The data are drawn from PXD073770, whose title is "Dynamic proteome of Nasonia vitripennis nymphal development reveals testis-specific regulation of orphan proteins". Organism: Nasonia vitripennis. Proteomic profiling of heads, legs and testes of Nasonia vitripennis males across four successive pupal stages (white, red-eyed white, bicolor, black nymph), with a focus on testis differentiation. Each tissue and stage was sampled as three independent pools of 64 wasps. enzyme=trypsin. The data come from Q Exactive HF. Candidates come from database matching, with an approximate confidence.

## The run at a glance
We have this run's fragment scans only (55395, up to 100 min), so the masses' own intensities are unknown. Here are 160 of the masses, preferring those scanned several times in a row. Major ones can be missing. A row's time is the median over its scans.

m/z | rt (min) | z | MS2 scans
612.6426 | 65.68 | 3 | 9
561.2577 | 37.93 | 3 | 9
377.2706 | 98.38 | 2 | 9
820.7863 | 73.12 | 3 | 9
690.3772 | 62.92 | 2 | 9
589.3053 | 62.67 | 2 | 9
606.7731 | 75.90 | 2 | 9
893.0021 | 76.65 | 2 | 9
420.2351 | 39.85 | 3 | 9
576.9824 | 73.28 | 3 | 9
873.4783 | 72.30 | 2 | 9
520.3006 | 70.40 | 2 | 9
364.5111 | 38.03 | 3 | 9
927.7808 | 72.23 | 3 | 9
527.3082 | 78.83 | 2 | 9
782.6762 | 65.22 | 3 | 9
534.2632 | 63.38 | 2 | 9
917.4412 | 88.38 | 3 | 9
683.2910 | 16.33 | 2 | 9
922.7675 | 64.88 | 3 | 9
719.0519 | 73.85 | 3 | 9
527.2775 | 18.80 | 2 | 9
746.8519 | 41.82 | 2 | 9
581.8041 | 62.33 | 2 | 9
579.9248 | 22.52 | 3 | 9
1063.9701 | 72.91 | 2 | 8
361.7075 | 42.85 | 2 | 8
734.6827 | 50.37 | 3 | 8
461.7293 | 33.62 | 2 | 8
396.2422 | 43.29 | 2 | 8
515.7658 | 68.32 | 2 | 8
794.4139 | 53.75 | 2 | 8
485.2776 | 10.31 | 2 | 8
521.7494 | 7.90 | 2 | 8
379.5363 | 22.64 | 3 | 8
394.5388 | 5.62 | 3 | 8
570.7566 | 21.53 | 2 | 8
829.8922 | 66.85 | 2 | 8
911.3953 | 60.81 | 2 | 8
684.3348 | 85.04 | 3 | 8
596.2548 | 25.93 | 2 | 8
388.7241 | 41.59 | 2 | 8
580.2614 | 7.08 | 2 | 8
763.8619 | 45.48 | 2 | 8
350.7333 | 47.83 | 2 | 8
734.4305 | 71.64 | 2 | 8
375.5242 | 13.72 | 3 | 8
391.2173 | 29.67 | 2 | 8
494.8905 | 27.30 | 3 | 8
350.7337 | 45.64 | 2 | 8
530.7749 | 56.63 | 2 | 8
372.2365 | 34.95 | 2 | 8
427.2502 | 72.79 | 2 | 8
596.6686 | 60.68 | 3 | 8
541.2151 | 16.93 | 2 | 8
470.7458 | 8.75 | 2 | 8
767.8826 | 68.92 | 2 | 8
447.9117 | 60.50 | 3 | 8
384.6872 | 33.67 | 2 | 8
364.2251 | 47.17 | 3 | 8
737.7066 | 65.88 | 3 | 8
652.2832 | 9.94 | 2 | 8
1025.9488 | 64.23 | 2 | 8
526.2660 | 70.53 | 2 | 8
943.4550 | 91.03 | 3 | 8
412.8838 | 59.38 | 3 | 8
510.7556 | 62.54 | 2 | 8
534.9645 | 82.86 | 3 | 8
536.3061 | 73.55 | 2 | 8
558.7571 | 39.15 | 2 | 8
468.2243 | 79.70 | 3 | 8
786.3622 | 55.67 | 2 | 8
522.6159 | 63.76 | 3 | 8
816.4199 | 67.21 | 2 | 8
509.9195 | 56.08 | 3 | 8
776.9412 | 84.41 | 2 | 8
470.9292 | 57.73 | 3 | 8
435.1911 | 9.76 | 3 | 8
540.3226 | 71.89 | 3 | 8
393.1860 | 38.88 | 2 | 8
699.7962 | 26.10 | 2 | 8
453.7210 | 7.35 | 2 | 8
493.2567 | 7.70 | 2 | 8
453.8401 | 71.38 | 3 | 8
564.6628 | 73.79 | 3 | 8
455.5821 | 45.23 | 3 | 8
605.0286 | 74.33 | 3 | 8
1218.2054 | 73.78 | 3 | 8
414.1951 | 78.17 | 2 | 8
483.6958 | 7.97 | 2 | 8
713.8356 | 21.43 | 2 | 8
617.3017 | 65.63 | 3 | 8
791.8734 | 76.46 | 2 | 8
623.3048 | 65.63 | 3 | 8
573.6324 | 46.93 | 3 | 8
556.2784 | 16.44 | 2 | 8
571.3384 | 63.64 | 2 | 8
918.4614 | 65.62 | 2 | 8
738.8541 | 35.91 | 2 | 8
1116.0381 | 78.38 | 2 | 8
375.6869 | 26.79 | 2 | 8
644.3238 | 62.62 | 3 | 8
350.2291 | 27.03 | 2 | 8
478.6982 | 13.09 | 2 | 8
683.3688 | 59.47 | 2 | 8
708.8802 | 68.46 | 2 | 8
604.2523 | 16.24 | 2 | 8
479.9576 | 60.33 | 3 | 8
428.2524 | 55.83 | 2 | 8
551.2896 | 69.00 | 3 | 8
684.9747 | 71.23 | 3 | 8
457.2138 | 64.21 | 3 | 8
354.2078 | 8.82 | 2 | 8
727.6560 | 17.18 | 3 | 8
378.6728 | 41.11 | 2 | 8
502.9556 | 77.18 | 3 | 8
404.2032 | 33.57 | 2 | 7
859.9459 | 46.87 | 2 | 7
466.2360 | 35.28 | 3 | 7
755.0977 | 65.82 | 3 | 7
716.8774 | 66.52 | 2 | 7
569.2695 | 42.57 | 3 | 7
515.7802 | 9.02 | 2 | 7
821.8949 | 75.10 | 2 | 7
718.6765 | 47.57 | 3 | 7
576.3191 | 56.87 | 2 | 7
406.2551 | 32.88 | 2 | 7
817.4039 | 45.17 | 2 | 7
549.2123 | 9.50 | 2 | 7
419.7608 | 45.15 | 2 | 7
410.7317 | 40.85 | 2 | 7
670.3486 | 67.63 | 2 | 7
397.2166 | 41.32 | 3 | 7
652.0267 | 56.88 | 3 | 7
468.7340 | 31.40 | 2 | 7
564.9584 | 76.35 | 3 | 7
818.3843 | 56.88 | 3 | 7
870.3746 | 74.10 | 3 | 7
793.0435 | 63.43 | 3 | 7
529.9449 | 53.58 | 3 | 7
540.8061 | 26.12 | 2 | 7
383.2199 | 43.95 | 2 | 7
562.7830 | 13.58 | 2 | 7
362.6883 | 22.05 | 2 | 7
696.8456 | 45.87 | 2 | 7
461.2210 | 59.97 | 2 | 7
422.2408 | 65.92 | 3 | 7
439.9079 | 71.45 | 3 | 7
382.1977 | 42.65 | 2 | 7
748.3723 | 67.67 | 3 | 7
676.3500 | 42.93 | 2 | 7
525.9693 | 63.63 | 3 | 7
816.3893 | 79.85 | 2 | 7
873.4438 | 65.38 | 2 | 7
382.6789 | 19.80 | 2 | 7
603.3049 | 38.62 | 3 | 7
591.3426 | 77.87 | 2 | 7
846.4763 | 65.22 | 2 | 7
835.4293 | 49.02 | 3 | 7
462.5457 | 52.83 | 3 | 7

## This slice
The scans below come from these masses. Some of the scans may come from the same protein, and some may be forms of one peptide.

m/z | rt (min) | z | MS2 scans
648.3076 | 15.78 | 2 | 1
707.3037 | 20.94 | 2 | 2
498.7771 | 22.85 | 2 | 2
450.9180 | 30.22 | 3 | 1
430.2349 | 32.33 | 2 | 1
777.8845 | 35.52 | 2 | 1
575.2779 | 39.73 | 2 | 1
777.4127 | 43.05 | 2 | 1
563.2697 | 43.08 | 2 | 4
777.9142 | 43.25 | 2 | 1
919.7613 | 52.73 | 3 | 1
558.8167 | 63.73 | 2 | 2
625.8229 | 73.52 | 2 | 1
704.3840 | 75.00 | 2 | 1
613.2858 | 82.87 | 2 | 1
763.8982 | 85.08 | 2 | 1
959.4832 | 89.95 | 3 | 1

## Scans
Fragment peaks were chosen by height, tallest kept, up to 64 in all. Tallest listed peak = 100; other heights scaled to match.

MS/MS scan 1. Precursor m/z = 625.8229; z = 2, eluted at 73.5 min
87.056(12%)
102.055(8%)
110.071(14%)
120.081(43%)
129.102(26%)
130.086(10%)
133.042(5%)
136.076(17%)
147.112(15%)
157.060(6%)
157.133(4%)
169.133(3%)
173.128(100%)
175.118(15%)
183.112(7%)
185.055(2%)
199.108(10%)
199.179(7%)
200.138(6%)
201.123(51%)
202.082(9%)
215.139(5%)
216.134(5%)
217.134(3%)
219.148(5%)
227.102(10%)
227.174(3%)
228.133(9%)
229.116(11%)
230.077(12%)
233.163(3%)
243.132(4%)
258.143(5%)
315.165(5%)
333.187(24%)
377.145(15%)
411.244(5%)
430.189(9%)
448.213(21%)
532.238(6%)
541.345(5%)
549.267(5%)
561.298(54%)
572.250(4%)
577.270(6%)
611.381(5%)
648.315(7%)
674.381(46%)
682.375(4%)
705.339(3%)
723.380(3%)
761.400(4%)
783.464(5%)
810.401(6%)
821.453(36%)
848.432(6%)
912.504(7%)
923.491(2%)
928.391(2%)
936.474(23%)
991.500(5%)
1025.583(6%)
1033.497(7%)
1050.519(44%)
Putative peptide: SLNDFILDSAR - very high
Assigned peaks: 175.118: y1, 333.187: y3, 448.213: y4, 561.298: y5, 674.381: y6, 821.453: y7, 936.474: y8, 1050.519: y9, 201.123: b2, 315.165: b3, 430.189: b4, 1033.497: y9-NH3, 183.112: b2-H2O, 173.128: a2, 199.179: internal IL-CO, 200.138: internal LN-CO, 202.082: internal ND-CO, 227.174: internal IL, 228.133: internal LN, 229.116: internal LD, 230.077: internal ND, 377.145: internal NDF, 87.056: Imm-N, 120.081: Imm-F
Probable second peptide in the scan: SKGFGFVC(+57.02)FSLAEEATK/3 at m/z 626.64, with 147.112: y1, 216.134: b2, 648.315: y6, 723.380: b7, 761.400: y7, 848.432: y8

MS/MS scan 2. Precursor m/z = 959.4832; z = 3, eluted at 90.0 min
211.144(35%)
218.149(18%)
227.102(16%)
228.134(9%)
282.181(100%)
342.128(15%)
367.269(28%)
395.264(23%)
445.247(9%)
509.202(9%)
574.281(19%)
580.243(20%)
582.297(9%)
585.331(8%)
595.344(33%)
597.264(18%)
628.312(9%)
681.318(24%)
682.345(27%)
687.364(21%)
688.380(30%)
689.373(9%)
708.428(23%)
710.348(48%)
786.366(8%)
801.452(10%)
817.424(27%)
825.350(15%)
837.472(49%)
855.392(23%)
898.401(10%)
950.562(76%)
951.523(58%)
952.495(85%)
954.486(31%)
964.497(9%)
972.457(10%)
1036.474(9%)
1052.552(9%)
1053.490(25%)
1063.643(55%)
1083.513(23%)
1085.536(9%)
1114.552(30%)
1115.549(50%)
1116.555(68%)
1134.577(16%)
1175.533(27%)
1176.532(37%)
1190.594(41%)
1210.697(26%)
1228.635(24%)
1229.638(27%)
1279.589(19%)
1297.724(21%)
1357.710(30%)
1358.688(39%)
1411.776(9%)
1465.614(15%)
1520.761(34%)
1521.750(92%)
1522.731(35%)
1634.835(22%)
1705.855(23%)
Putative peptide: LDDTVHPTSSPEDANSFLLELSTFLK - high
Assigned peaks: 595.344: y5, 708.428: y6, 837.472: y7, 950.562: y8, 1063.643: y9, 1210.697: y10, 1297.724: y11, 1411.776: y12, 681.318: b6, 1053.490: b10, 1279.589: b12, 825.350: b16-NH3^2, 898.401: b17-H2O^2, 1176.532: b22-NH3^2, 342.128: internal PED

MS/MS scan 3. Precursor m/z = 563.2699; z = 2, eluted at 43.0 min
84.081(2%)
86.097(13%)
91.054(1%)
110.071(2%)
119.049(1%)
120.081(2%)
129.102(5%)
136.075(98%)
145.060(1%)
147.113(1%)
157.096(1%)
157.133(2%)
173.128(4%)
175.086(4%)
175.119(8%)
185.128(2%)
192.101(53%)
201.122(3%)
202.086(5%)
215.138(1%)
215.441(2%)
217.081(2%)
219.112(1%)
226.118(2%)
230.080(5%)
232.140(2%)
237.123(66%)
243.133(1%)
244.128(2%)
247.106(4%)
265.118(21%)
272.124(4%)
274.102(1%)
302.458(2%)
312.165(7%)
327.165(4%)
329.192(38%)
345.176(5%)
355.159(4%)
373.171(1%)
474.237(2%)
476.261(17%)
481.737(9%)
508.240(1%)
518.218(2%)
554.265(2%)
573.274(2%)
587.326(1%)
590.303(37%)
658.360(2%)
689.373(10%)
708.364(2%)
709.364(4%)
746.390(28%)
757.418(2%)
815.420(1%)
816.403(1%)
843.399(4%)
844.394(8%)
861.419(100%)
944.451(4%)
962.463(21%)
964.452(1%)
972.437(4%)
Putative peptide: YTDLDELEK - high
Assigned peaks: 147.113: y1, 746.390: y6, 861.419: y7, 962.463: y8, 481.737: y8^2, 265.118: b2, 129.102: y1-H2O, 844.394: y7-NH3, 944.451: y8-H2O, 247.106: b2-H2O, 237.123: a2, 554.265: p-H2O^2, 215.138: internal EL-CO, 217.081: internal TD, 243.133: internal EL, 84.081: Imm-K-NH3, 86.097: Imm-L/I, 136.075: Imm-Y

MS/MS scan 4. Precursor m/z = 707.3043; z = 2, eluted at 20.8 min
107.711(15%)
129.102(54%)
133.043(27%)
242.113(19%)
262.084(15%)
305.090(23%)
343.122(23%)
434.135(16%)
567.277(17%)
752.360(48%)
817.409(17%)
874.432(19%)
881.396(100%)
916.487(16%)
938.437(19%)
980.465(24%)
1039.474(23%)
Putative peptide: SGC(+57.02)EVENASSM(+15.99)VK - high
Assigned peaks: 567.277: y5, 752.360: y7, 881.396: y8, 980.465: y9, 305.090: b3, 434.135: b4, 129.102: y1-H2O, 133.043: Imm-C(cam)

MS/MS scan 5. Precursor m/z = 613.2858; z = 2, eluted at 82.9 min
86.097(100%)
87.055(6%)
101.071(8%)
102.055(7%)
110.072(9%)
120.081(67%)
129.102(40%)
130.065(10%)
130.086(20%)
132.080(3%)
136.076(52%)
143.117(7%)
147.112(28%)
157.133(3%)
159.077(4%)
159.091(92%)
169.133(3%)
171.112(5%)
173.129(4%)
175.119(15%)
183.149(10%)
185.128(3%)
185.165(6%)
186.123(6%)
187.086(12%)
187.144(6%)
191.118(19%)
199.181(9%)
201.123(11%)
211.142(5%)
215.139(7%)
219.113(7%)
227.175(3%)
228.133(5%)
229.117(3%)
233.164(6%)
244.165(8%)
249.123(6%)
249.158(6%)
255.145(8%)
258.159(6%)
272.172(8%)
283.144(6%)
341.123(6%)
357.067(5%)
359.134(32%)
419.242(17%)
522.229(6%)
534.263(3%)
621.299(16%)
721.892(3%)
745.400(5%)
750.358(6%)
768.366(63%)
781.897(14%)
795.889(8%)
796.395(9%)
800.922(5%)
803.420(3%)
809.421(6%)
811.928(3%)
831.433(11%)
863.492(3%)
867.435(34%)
Putative peptide: DGWVFSDFPR - very high
Assigned peaks: 175.119: y1, 272.172: y2, 419.242: y3, 534.263: y4, 621.299: y5, 768.366: y6, 867.435: y7, 359.134: b3, 255.145: y2-NH3, 750.358: y6-H2O, 341.123: b3-H2O, 120.081: Imm-F, 159.091: Imm-W

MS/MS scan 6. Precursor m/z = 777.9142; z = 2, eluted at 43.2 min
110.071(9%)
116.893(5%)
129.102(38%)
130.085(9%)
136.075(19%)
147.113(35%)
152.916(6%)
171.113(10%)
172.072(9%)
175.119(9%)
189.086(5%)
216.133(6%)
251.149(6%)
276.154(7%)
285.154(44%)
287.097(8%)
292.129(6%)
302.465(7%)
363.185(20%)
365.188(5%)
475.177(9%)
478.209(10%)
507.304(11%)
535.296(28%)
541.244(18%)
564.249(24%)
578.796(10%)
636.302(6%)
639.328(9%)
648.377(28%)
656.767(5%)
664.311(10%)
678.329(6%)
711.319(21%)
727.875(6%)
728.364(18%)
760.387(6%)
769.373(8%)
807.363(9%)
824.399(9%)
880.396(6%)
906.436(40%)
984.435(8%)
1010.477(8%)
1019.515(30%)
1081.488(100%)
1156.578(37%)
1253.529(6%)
Putative peptide: VANLHIVETVDSEK at M+1 - very high
Assigned peaks: 147.113: y1, 276.154: y2, 363.185: y3, 478.209: y4, 678.329: y6, 807.363: y7, 906.436: y8, 1019.515: y9, 1156.578: y10, 578.796: y10^2, 727.875: y13^2, 171.113: b2, 285.154: b3, 535.296: b5, 648.377: b6, 129.102: y1-H2O, 130.085: y1-NH3, 507.304: a5, 251.149: internal LH, 365.188: internal NLH, 110.071: Imm-H

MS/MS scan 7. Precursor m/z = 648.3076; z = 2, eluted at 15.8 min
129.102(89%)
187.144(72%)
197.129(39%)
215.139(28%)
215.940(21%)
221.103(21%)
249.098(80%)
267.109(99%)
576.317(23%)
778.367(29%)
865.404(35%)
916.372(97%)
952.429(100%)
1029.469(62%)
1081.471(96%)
Putative peptide: LTESSSDTSVNR - high
Assigned peaks: 576.317: y5, 778.367: y7, 865.404: y8, 952.429: y9, 1081.471: y10, 215.139: b2, 197.129: b2-H2O, 187.144: a2

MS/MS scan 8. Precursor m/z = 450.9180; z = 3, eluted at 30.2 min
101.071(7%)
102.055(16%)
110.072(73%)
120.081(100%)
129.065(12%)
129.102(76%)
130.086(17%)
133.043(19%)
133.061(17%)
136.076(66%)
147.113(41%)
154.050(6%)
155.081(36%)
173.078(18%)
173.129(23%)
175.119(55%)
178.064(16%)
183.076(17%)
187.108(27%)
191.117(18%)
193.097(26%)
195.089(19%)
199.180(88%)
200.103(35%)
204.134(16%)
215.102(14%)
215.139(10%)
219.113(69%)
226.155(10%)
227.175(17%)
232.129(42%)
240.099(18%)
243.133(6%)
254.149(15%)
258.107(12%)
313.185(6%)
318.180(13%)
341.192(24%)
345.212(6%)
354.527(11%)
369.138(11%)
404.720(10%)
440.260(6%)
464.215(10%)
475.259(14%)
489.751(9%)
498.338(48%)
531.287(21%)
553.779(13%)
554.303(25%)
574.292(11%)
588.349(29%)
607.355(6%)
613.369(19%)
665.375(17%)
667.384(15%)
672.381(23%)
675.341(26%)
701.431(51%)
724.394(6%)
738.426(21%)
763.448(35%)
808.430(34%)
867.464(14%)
Putative peptide: IIEQEALNVHGK - very high
Assigned peaks: 147.113: y1, 204.134: y2, 341.192: y3, 440.260: y4, 554.303: y5, 667.384: y6, 738.426: y7, 867.464: y8, 227.175: b2, 129.102: y1-H2O, 130.086: y1-NH3, 187.108: y2-NH3, 489.751: y9-NH3^2, 553.779: y10-H2O^2, 199.180: a2, 101.071: Imm-Q, 102.055: Imm-E, 110.072: Imm-H

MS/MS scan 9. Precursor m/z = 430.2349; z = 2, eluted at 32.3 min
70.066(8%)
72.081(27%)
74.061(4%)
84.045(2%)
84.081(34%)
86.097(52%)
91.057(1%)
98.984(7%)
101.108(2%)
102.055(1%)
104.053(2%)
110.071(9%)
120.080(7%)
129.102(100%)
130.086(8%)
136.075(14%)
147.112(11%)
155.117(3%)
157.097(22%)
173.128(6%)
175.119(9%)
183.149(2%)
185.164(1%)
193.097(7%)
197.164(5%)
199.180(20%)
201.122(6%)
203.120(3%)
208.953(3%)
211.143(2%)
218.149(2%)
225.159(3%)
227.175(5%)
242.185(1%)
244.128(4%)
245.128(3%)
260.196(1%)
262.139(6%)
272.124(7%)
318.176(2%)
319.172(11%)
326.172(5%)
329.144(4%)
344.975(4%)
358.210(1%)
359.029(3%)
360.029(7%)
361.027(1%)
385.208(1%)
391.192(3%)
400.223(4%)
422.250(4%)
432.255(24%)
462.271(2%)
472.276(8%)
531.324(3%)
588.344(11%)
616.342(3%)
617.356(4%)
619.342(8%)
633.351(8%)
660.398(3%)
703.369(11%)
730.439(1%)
Putative peptide: GVDGVLGSR - very high
Assigned peaks: 175.119: y1, 319.172: y3, 432.255: y4, 531.324: y5, 588.344: y6, 703.369: y7, 157.097: b2, 272.124: b3, 329.144: b4, 129.102: a2, 244.128: a3, 385.208: internal DGVL, 72.081: Imm-V, 86.097: Imm-L/I

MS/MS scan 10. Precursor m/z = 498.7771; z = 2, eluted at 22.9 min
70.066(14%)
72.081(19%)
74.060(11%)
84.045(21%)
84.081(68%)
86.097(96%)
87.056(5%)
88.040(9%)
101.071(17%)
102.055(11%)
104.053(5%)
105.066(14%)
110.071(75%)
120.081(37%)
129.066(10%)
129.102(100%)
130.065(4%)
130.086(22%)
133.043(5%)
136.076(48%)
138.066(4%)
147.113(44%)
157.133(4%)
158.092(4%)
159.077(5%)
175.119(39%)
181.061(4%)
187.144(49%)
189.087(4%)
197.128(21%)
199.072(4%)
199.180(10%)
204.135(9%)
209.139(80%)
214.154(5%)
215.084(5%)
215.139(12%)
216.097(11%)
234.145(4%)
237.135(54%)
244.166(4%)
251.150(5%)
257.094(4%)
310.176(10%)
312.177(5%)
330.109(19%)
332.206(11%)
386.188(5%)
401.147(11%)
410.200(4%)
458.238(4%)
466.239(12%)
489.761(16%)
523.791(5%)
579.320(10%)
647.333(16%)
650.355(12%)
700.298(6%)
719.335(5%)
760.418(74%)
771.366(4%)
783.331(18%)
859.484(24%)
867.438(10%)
Putative peptide: HVITEIER - high
Assigned peaks: 175.119: y1, 647.333: y5, 760.418: y6, 859.484: y7, 237.135: b2, 158.092: y1-NH3, 332.206: b3-H2O, 209.139: a2, 72.081: Imm-V, 74.060: Imm-T, 84.045: Imm-E-H2O, 86.097: Imm-L/I, 102.055: Imm-E, 110.071: Imm-H

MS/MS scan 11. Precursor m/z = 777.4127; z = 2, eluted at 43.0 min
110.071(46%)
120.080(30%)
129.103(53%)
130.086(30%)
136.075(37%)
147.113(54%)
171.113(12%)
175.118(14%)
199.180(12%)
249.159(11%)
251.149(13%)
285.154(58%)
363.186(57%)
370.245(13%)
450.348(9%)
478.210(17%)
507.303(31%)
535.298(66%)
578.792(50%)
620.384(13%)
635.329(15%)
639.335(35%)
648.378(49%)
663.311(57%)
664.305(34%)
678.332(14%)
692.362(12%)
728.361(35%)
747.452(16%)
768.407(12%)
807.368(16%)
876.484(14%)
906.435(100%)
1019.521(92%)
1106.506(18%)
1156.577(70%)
Putative peptide: VANLHIVETVDSEK - very high
Assigned peaks: 147.113: y1, 363.186: y3, 478.210: y4, 678.332: y6, 807.368: y7, 906.435: y8, 1019.521: y9, 1156.577: y10, 578.792: y10^2, 635.329: y11^2, 692.362: y12^2, 171.113: b2, 285.154: b3, 535.298: b5, 648.378: b6, 747.452: b7, 876.484: b8, 129.103: y1-H2O, 130.086: y1-NH3, 507.303: a5, 620.384: a6, 768.407: p-H2O^2, 251.149: internal LH, 110.071: Imm-H

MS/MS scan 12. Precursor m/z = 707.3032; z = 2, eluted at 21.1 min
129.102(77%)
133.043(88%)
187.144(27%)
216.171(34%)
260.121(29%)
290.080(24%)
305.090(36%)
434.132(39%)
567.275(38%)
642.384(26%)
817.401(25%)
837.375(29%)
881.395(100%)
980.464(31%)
The same precursor as scan 4 and at about the same time. Shared peaks include scan 4's b3, b4, y5, y8 and y9.
Putative peptide: SGC(+57.02)EVENASSM(+15.99)VK - high
Assigned peaks: 567.275: y5, 881.395: y8, 980.464: y9, 305.090: b3, 434.132: b4, 129.102: y1-H2O, 817.401: y8-CH4SO, 290.080: internal C(+57.02)E, 133.043: Imm-C(cam)

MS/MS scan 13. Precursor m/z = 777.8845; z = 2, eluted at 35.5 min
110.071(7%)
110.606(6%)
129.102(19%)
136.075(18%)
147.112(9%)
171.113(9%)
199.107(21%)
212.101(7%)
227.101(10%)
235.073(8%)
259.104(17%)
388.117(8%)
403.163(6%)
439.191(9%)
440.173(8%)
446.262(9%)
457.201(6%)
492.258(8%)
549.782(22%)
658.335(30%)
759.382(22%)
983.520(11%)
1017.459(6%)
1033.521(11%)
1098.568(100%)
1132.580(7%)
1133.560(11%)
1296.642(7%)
Putative peptide: SGNPTPEITPDTPTK - high
Assigned peaks: 147.112: y1, 446.262: y4, 658.335: y6, 759.382: y7, 1098.568: y10, 549.782: y10^2, 1296.642: y12, 259.104: b3, 457.201: b5, 129.102: y1-H2O, 983.520: y9-H2O, 492.258: y9-H2O^2, 439.191: b5-H2O, 440.173: b5-NH3, 171.113: internal PT-CO, 199.107: internal PT, 212.101: internal NP, 227.101: internal PE

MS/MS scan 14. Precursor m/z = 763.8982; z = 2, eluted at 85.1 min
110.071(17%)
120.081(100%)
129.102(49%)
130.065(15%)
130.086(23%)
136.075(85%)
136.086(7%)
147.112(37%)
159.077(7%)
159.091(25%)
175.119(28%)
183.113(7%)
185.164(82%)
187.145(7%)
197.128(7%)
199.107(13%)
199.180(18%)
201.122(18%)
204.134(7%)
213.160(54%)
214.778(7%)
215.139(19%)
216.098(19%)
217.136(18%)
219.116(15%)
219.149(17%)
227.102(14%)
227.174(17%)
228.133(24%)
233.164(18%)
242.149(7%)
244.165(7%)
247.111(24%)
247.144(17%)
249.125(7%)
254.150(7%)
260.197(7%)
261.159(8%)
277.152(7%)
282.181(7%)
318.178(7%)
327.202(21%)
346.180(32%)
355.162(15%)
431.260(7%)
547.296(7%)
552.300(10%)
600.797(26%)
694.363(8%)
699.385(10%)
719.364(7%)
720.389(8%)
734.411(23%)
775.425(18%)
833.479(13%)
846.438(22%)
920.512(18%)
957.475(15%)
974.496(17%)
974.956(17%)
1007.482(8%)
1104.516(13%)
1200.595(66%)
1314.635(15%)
Putative peptide: VLNPEQFFEYIK - very high
Assigned peaks: 147.112: y1, 260.197: y2, 552.300: y4, 846.438: y6, 974.496: y7, 1200.595: y9, 600.797: y9^2, 1314.635: y10, 213.160: b2, 327.202: b3, 129.102: y1-H2O, 130.086: y1-NH3, 957.475: b8-H2O, 185.164: a2, 199.107: internal PE-CO, 227.102: internal PE, 228.133: internal LN, 277.152: internal YI, 355.162: internal PEQ, 120.081: Imm-F, 136.075: Imm-Y

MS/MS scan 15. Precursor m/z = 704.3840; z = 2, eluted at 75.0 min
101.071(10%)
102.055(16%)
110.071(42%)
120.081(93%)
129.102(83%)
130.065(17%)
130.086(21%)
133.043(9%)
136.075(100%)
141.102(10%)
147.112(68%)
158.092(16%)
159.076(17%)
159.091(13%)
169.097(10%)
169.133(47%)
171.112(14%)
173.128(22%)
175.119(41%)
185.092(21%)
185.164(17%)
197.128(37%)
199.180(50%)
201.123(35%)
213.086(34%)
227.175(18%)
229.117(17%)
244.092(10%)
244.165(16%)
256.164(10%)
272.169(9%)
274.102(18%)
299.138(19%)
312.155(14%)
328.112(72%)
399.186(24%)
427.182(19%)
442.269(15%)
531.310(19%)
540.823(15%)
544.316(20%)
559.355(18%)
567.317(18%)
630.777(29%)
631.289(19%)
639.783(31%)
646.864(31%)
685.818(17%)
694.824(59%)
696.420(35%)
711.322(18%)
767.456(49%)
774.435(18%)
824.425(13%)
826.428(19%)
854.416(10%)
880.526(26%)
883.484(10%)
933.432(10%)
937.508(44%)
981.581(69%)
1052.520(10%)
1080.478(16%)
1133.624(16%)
Putative peptide: DPDVTLAHLLSAR - very high
Assigned peaks: 175.119: y1, 559.355: y5, 696.420: y6, 767.456: y7, 880.526: y8, 981.581: y9, 540.823: y10^2, 646.864: y12^2, 213.086: b2, 328.112: b3, 427.182: b4, 158.092: y1-NH3, 185.092: a2, 399.186: a4, 312.155: internal PDV, 110.071: Imm-H

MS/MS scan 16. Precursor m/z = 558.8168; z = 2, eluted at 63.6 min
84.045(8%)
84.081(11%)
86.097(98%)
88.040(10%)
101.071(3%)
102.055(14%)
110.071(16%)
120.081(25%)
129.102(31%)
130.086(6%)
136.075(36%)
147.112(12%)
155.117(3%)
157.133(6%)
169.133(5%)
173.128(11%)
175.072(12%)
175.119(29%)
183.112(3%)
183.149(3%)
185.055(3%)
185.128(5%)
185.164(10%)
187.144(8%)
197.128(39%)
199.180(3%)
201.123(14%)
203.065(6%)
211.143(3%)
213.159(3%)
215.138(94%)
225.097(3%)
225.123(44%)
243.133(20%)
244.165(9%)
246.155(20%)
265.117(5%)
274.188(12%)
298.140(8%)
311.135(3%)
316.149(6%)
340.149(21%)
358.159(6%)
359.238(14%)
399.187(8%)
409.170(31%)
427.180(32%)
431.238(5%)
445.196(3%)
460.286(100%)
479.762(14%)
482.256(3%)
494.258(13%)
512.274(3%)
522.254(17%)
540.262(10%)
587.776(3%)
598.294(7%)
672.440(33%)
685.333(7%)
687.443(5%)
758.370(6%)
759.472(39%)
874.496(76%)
Putative peptide: ELDSLVTIAR - very high
Assigned peaks: 175.119: y1, 246.155: y2, 359.238: y3, 460.286: y4, 672.440: y6, 759.472: y7, 874.496: y8, 243.133: b2, 358.159: b3, 445.196: b4, 225.123: b2-H2O, 340.149: b3-H2O, 427.180: b4-H2O, 540.262: b5-H2O, 102.055: a1, 215.138: a2, 157.133: internal IA-CO, 173.128: internal SL-CO, 175.072: internal DS-CO, 183.112: internal SL-H2O, 185.055: internal DS-H2O, 185.128: internal IA, 185.164: internal LV-CO, 201.123: internal SL, 203.065: internal DS, 213.159: internal LV, 298.140: internal LDS-H2O, 316.149: internal LDS, 84.045: Imm-E-H2O, 86.097: Imm-L/I, 88.040: Imm-D

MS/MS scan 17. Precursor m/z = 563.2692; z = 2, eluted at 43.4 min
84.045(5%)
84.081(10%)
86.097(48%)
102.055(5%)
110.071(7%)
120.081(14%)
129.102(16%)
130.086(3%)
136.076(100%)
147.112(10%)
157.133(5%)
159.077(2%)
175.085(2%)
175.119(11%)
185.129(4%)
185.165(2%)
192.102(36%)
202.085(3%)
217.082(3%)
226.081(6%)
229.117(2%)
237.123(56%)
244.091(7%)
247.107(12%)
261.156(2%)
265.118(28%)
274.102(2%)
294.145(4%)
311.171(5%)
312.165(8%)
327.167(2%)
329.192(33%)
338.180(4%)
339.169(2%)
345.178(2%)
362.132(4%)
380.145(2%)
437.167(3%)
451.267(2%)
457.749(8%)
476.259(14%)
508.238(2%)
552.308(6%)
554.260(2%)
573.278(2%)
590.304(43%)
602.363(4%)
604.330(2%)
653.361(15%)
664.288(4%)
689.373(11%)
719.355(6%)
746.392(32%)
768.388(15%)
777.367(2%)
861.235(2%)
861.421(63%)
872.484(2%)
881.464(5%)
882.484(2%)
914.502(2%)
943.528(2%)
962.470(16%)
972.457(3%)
Same precursor as scan 3 and at about the same time. Shared peaks include scan 3's b2, y1, y6, y7 and y8.
Putative peptide: YTDLDELEK - high
Assigned peaks: 147.112: y1, 746.392: y6, 861.421: y7, 962.470: y8, 265.118: b2, 380.145: b3, 129.102: y1-H2O, 130.086: y1-NH3, 247.107: b2-H2O, 362.132: b3-H2O, 237.123: a2, 554.260: p-H2O^2, 217.082: internal TD, 229.117: internal DL, 84.045: Imm-E-H2O, 84.081: Imm-K-NH3, 86.097: Imm-L/I, 102.055: Imm-E, 136.076: Imm-Y

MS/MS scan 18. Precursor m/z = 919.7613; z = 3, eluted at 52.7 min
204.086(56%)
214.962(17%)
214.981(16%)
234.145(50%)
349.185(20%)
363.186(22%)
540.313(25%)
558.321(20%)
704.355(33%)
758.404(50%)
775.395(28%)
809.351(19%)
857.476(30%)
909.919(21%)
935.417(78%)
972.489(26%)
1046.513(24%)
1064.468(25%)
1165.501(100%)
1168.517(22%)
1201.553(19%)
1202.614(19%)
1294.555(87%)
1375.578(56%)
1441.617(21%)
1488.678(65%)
Putative peptide: KTNTIAEVDTQNFETEC(+57.02)ANNLESK at M+1 - high
Assigned peaks: 234.145: y2, 363.186: y3, 704.355: y6, 775.395: y7, 935.417: y8, 1064.468: y9, 1165.501: y10, 1294.555: y11, 1441.617: y12, 558.321: b5, 758.404: b7, 857.476: b8, 972.489: b9, 540.313: b5-H2O

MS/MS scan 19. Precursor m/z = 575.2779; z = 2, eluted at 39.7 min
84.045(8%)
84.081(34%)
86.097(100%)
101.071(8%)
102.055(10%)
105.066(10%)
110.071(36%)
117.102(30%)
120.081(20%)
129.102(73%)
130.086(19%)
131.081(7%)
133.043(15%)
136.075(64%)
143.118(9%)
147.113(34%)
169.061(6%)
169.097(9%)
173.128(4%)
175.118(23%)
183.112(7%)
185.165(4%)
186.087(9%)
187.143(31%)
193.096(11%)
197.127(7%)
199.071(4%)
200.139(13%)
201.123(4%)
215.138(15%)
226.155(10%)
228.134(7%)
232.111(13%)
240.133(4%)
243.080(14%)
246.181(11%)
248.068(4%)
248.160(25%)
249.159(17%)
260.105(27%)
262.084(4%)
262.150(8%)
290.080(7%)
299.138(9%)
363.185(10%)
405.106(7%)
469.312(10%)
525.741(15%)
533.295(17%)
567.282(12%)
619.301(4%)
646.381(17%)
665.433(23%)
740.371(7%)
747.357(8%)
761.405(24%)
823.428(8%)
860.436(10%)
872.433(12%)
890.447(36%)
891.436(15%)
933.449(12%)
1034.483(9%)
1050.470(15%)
Putative peptide: VC(+57.02)EDLGLDTK - very high
Assigned peaks: 147.113: y1, 248.160: y2, 363.185: y3, 533.295: y5, 646.381: y6, 761.405: y7, 890.447: y8, 1050.470: y9, 525.741: y9^2, 260.105: b2, 129.102: y1-H2O, 130.086: y1-NH3, 872.433: y8-H2O, 232.111: a2, 405.106: internal C(+57.02)ED, 84.045: Imm-E-H2O, 84.081: Imm-K-NH3, 86.097: Imm-L/I, 102.055: Imm-E, 133.043: Imm-C(cam)

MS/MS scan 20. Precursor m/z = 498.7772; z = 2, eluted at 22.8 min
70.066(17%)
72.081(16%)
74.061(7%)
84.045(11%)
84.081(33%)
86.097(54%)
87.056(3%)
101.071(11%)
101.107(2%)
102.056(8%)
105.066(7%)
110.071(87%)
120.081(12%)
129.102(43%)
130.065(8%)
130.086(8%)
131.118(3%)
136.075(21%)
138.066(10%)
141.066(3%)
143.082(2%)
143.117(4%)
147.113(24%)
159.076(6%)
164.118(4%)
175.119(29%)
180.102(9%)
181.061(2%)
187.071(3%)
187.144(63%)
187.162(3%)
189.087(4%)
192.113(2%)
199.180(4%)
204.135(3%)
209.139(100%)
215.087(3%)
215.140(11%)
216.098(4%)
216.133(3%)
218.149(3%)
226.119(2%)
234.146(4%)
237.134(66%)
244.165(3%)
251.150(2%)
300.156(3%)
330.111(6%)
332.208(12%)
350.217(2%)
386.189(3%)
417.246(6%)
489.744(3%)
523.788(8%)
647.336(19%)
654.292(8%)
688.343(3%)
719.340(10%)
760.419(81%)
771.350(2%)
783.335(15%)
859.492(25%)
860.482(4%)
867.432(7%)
Same precursor as scan 10 and at about the same time. The peaks in common include scan 10's b2, y1, y5, y6 and y7.
Putative peptide: HVITEIER - very high
Assigned peaks: 175.119: y1, 417.246: y3, 647.336: y5, 760.419: y6, 859.492: y7, 237.134: b2, 350.217: b3, 332.208: b3-H2O, 209.139: a2, 187.144: internal IT-CO, 215.140: internal IT, 72.081: Imm-V, 74.061: Imm-T, 84.045: Imm-E-H2O, 86.097: Imm-L/I, 102.056: Imm-E, 110.071: Imm-H

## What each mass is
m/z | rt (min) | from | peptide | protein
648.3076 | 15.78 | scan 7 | LTESSSDTSVNR | Uncharacterized protein (A0A7M7QXT5)
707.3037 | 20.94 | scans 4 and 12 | SGC(+57.02)EVENASSM(+15.99)VK | Pyridoxal phosphate homeostasis protein (A0A7M7LMP5)
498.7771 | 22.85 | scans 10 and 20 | HVITEIER | Galactokinase (A0A7M7G1E9)
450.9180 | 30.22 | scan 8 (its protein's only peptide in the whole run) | IIEQEALNVHGK | OTU domain-containing protein (A0A7M7G6P5) (rests on one peptide)
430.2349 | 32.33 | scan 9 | GVDGVLGSR | Galactokinase (A0A7M7G1E9)
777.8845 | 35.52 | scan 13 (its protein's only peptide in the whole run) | SGNPTPEITPDTPTK | Carboxylic ester hydrolase (A0A7M7G1V6) (rests on one peptide)
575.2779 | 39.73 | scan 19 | VC(+57.02)EDLGLDTK | Pyridoxal phosphate homeostasis protein (A0A7M7LMP5)
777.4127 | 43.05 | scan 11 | VANLHIVETVDSEK | Pyridoxal phosphate homeostasis protein (A0A7M7LMP5)
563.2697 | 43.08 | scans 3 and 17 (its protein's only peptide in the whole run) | YTDLDELEK | Brahma (A0A7M7H7W3) (rests on one peptide)
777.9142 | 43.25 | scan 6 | VANLHIVETVDSEK at M+1 | Pyridoxal phosphate homeostasis protein (A0A7M7LMP5)
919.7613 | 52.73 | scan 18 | KTNTIAEVDTQNFETEC(+57.02)ANNLESK at M+1 | Uncharacterized protein (A0A7M7QXT5)
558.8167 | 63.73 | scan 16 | ELDSLVTIAR | Galactokinase (A0A7M7G1E9)
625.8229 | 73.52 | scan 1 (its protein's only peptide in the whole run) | SLNDFILDSAR | PRA1 family protein (A0A7M7G2N0) (rests on one peptide)
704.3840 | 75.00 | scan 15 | DPDVTLAHLLSAR | Protein FAM98A (A0A7M7TE83)
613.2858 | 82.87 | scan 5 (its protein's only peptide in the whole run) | DGWVFSDFPR | Uncharacterized protein (A0A7M7GB85) (rests on one peptide)
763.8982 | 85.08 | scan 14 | VLNPEQFFEYIK | Uncharacterized protein (A0A7M7QXT5)
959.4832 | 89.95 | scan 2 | LDDTVHPTSSPEDANSFLLELSTFLK | Protein FAM98A (A0A7M7TE83)

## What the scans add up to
- Scans 2 and 15: 2 peptides of Protein FAM98A (100124114, A0A7M7TE83). These scans cover residues 54-79 and 258-270 of its 531 residues.
- Scans 4, 6, 11, 12 and 19: 3 peptides of Pyridoxal phosphate homeostasis protein (A0A7M7LMP5). These scans cover residues 101-114, 149-161 and 203-212 of its 249 residues.
- Scans 7, 14 and 18: 3 peptides of Uncharacterized protein (A0A7M7QXT5). These scans cover residues 593-604, 709-732 and 1087-1098 of its 1245 residues.
- Scans 9, 10, 16 and 20: 3 peptides of Galactokinase (100120082, A0A7M7G1E9). These scans cover residues 280-287 and 324-342 of its 392 residues.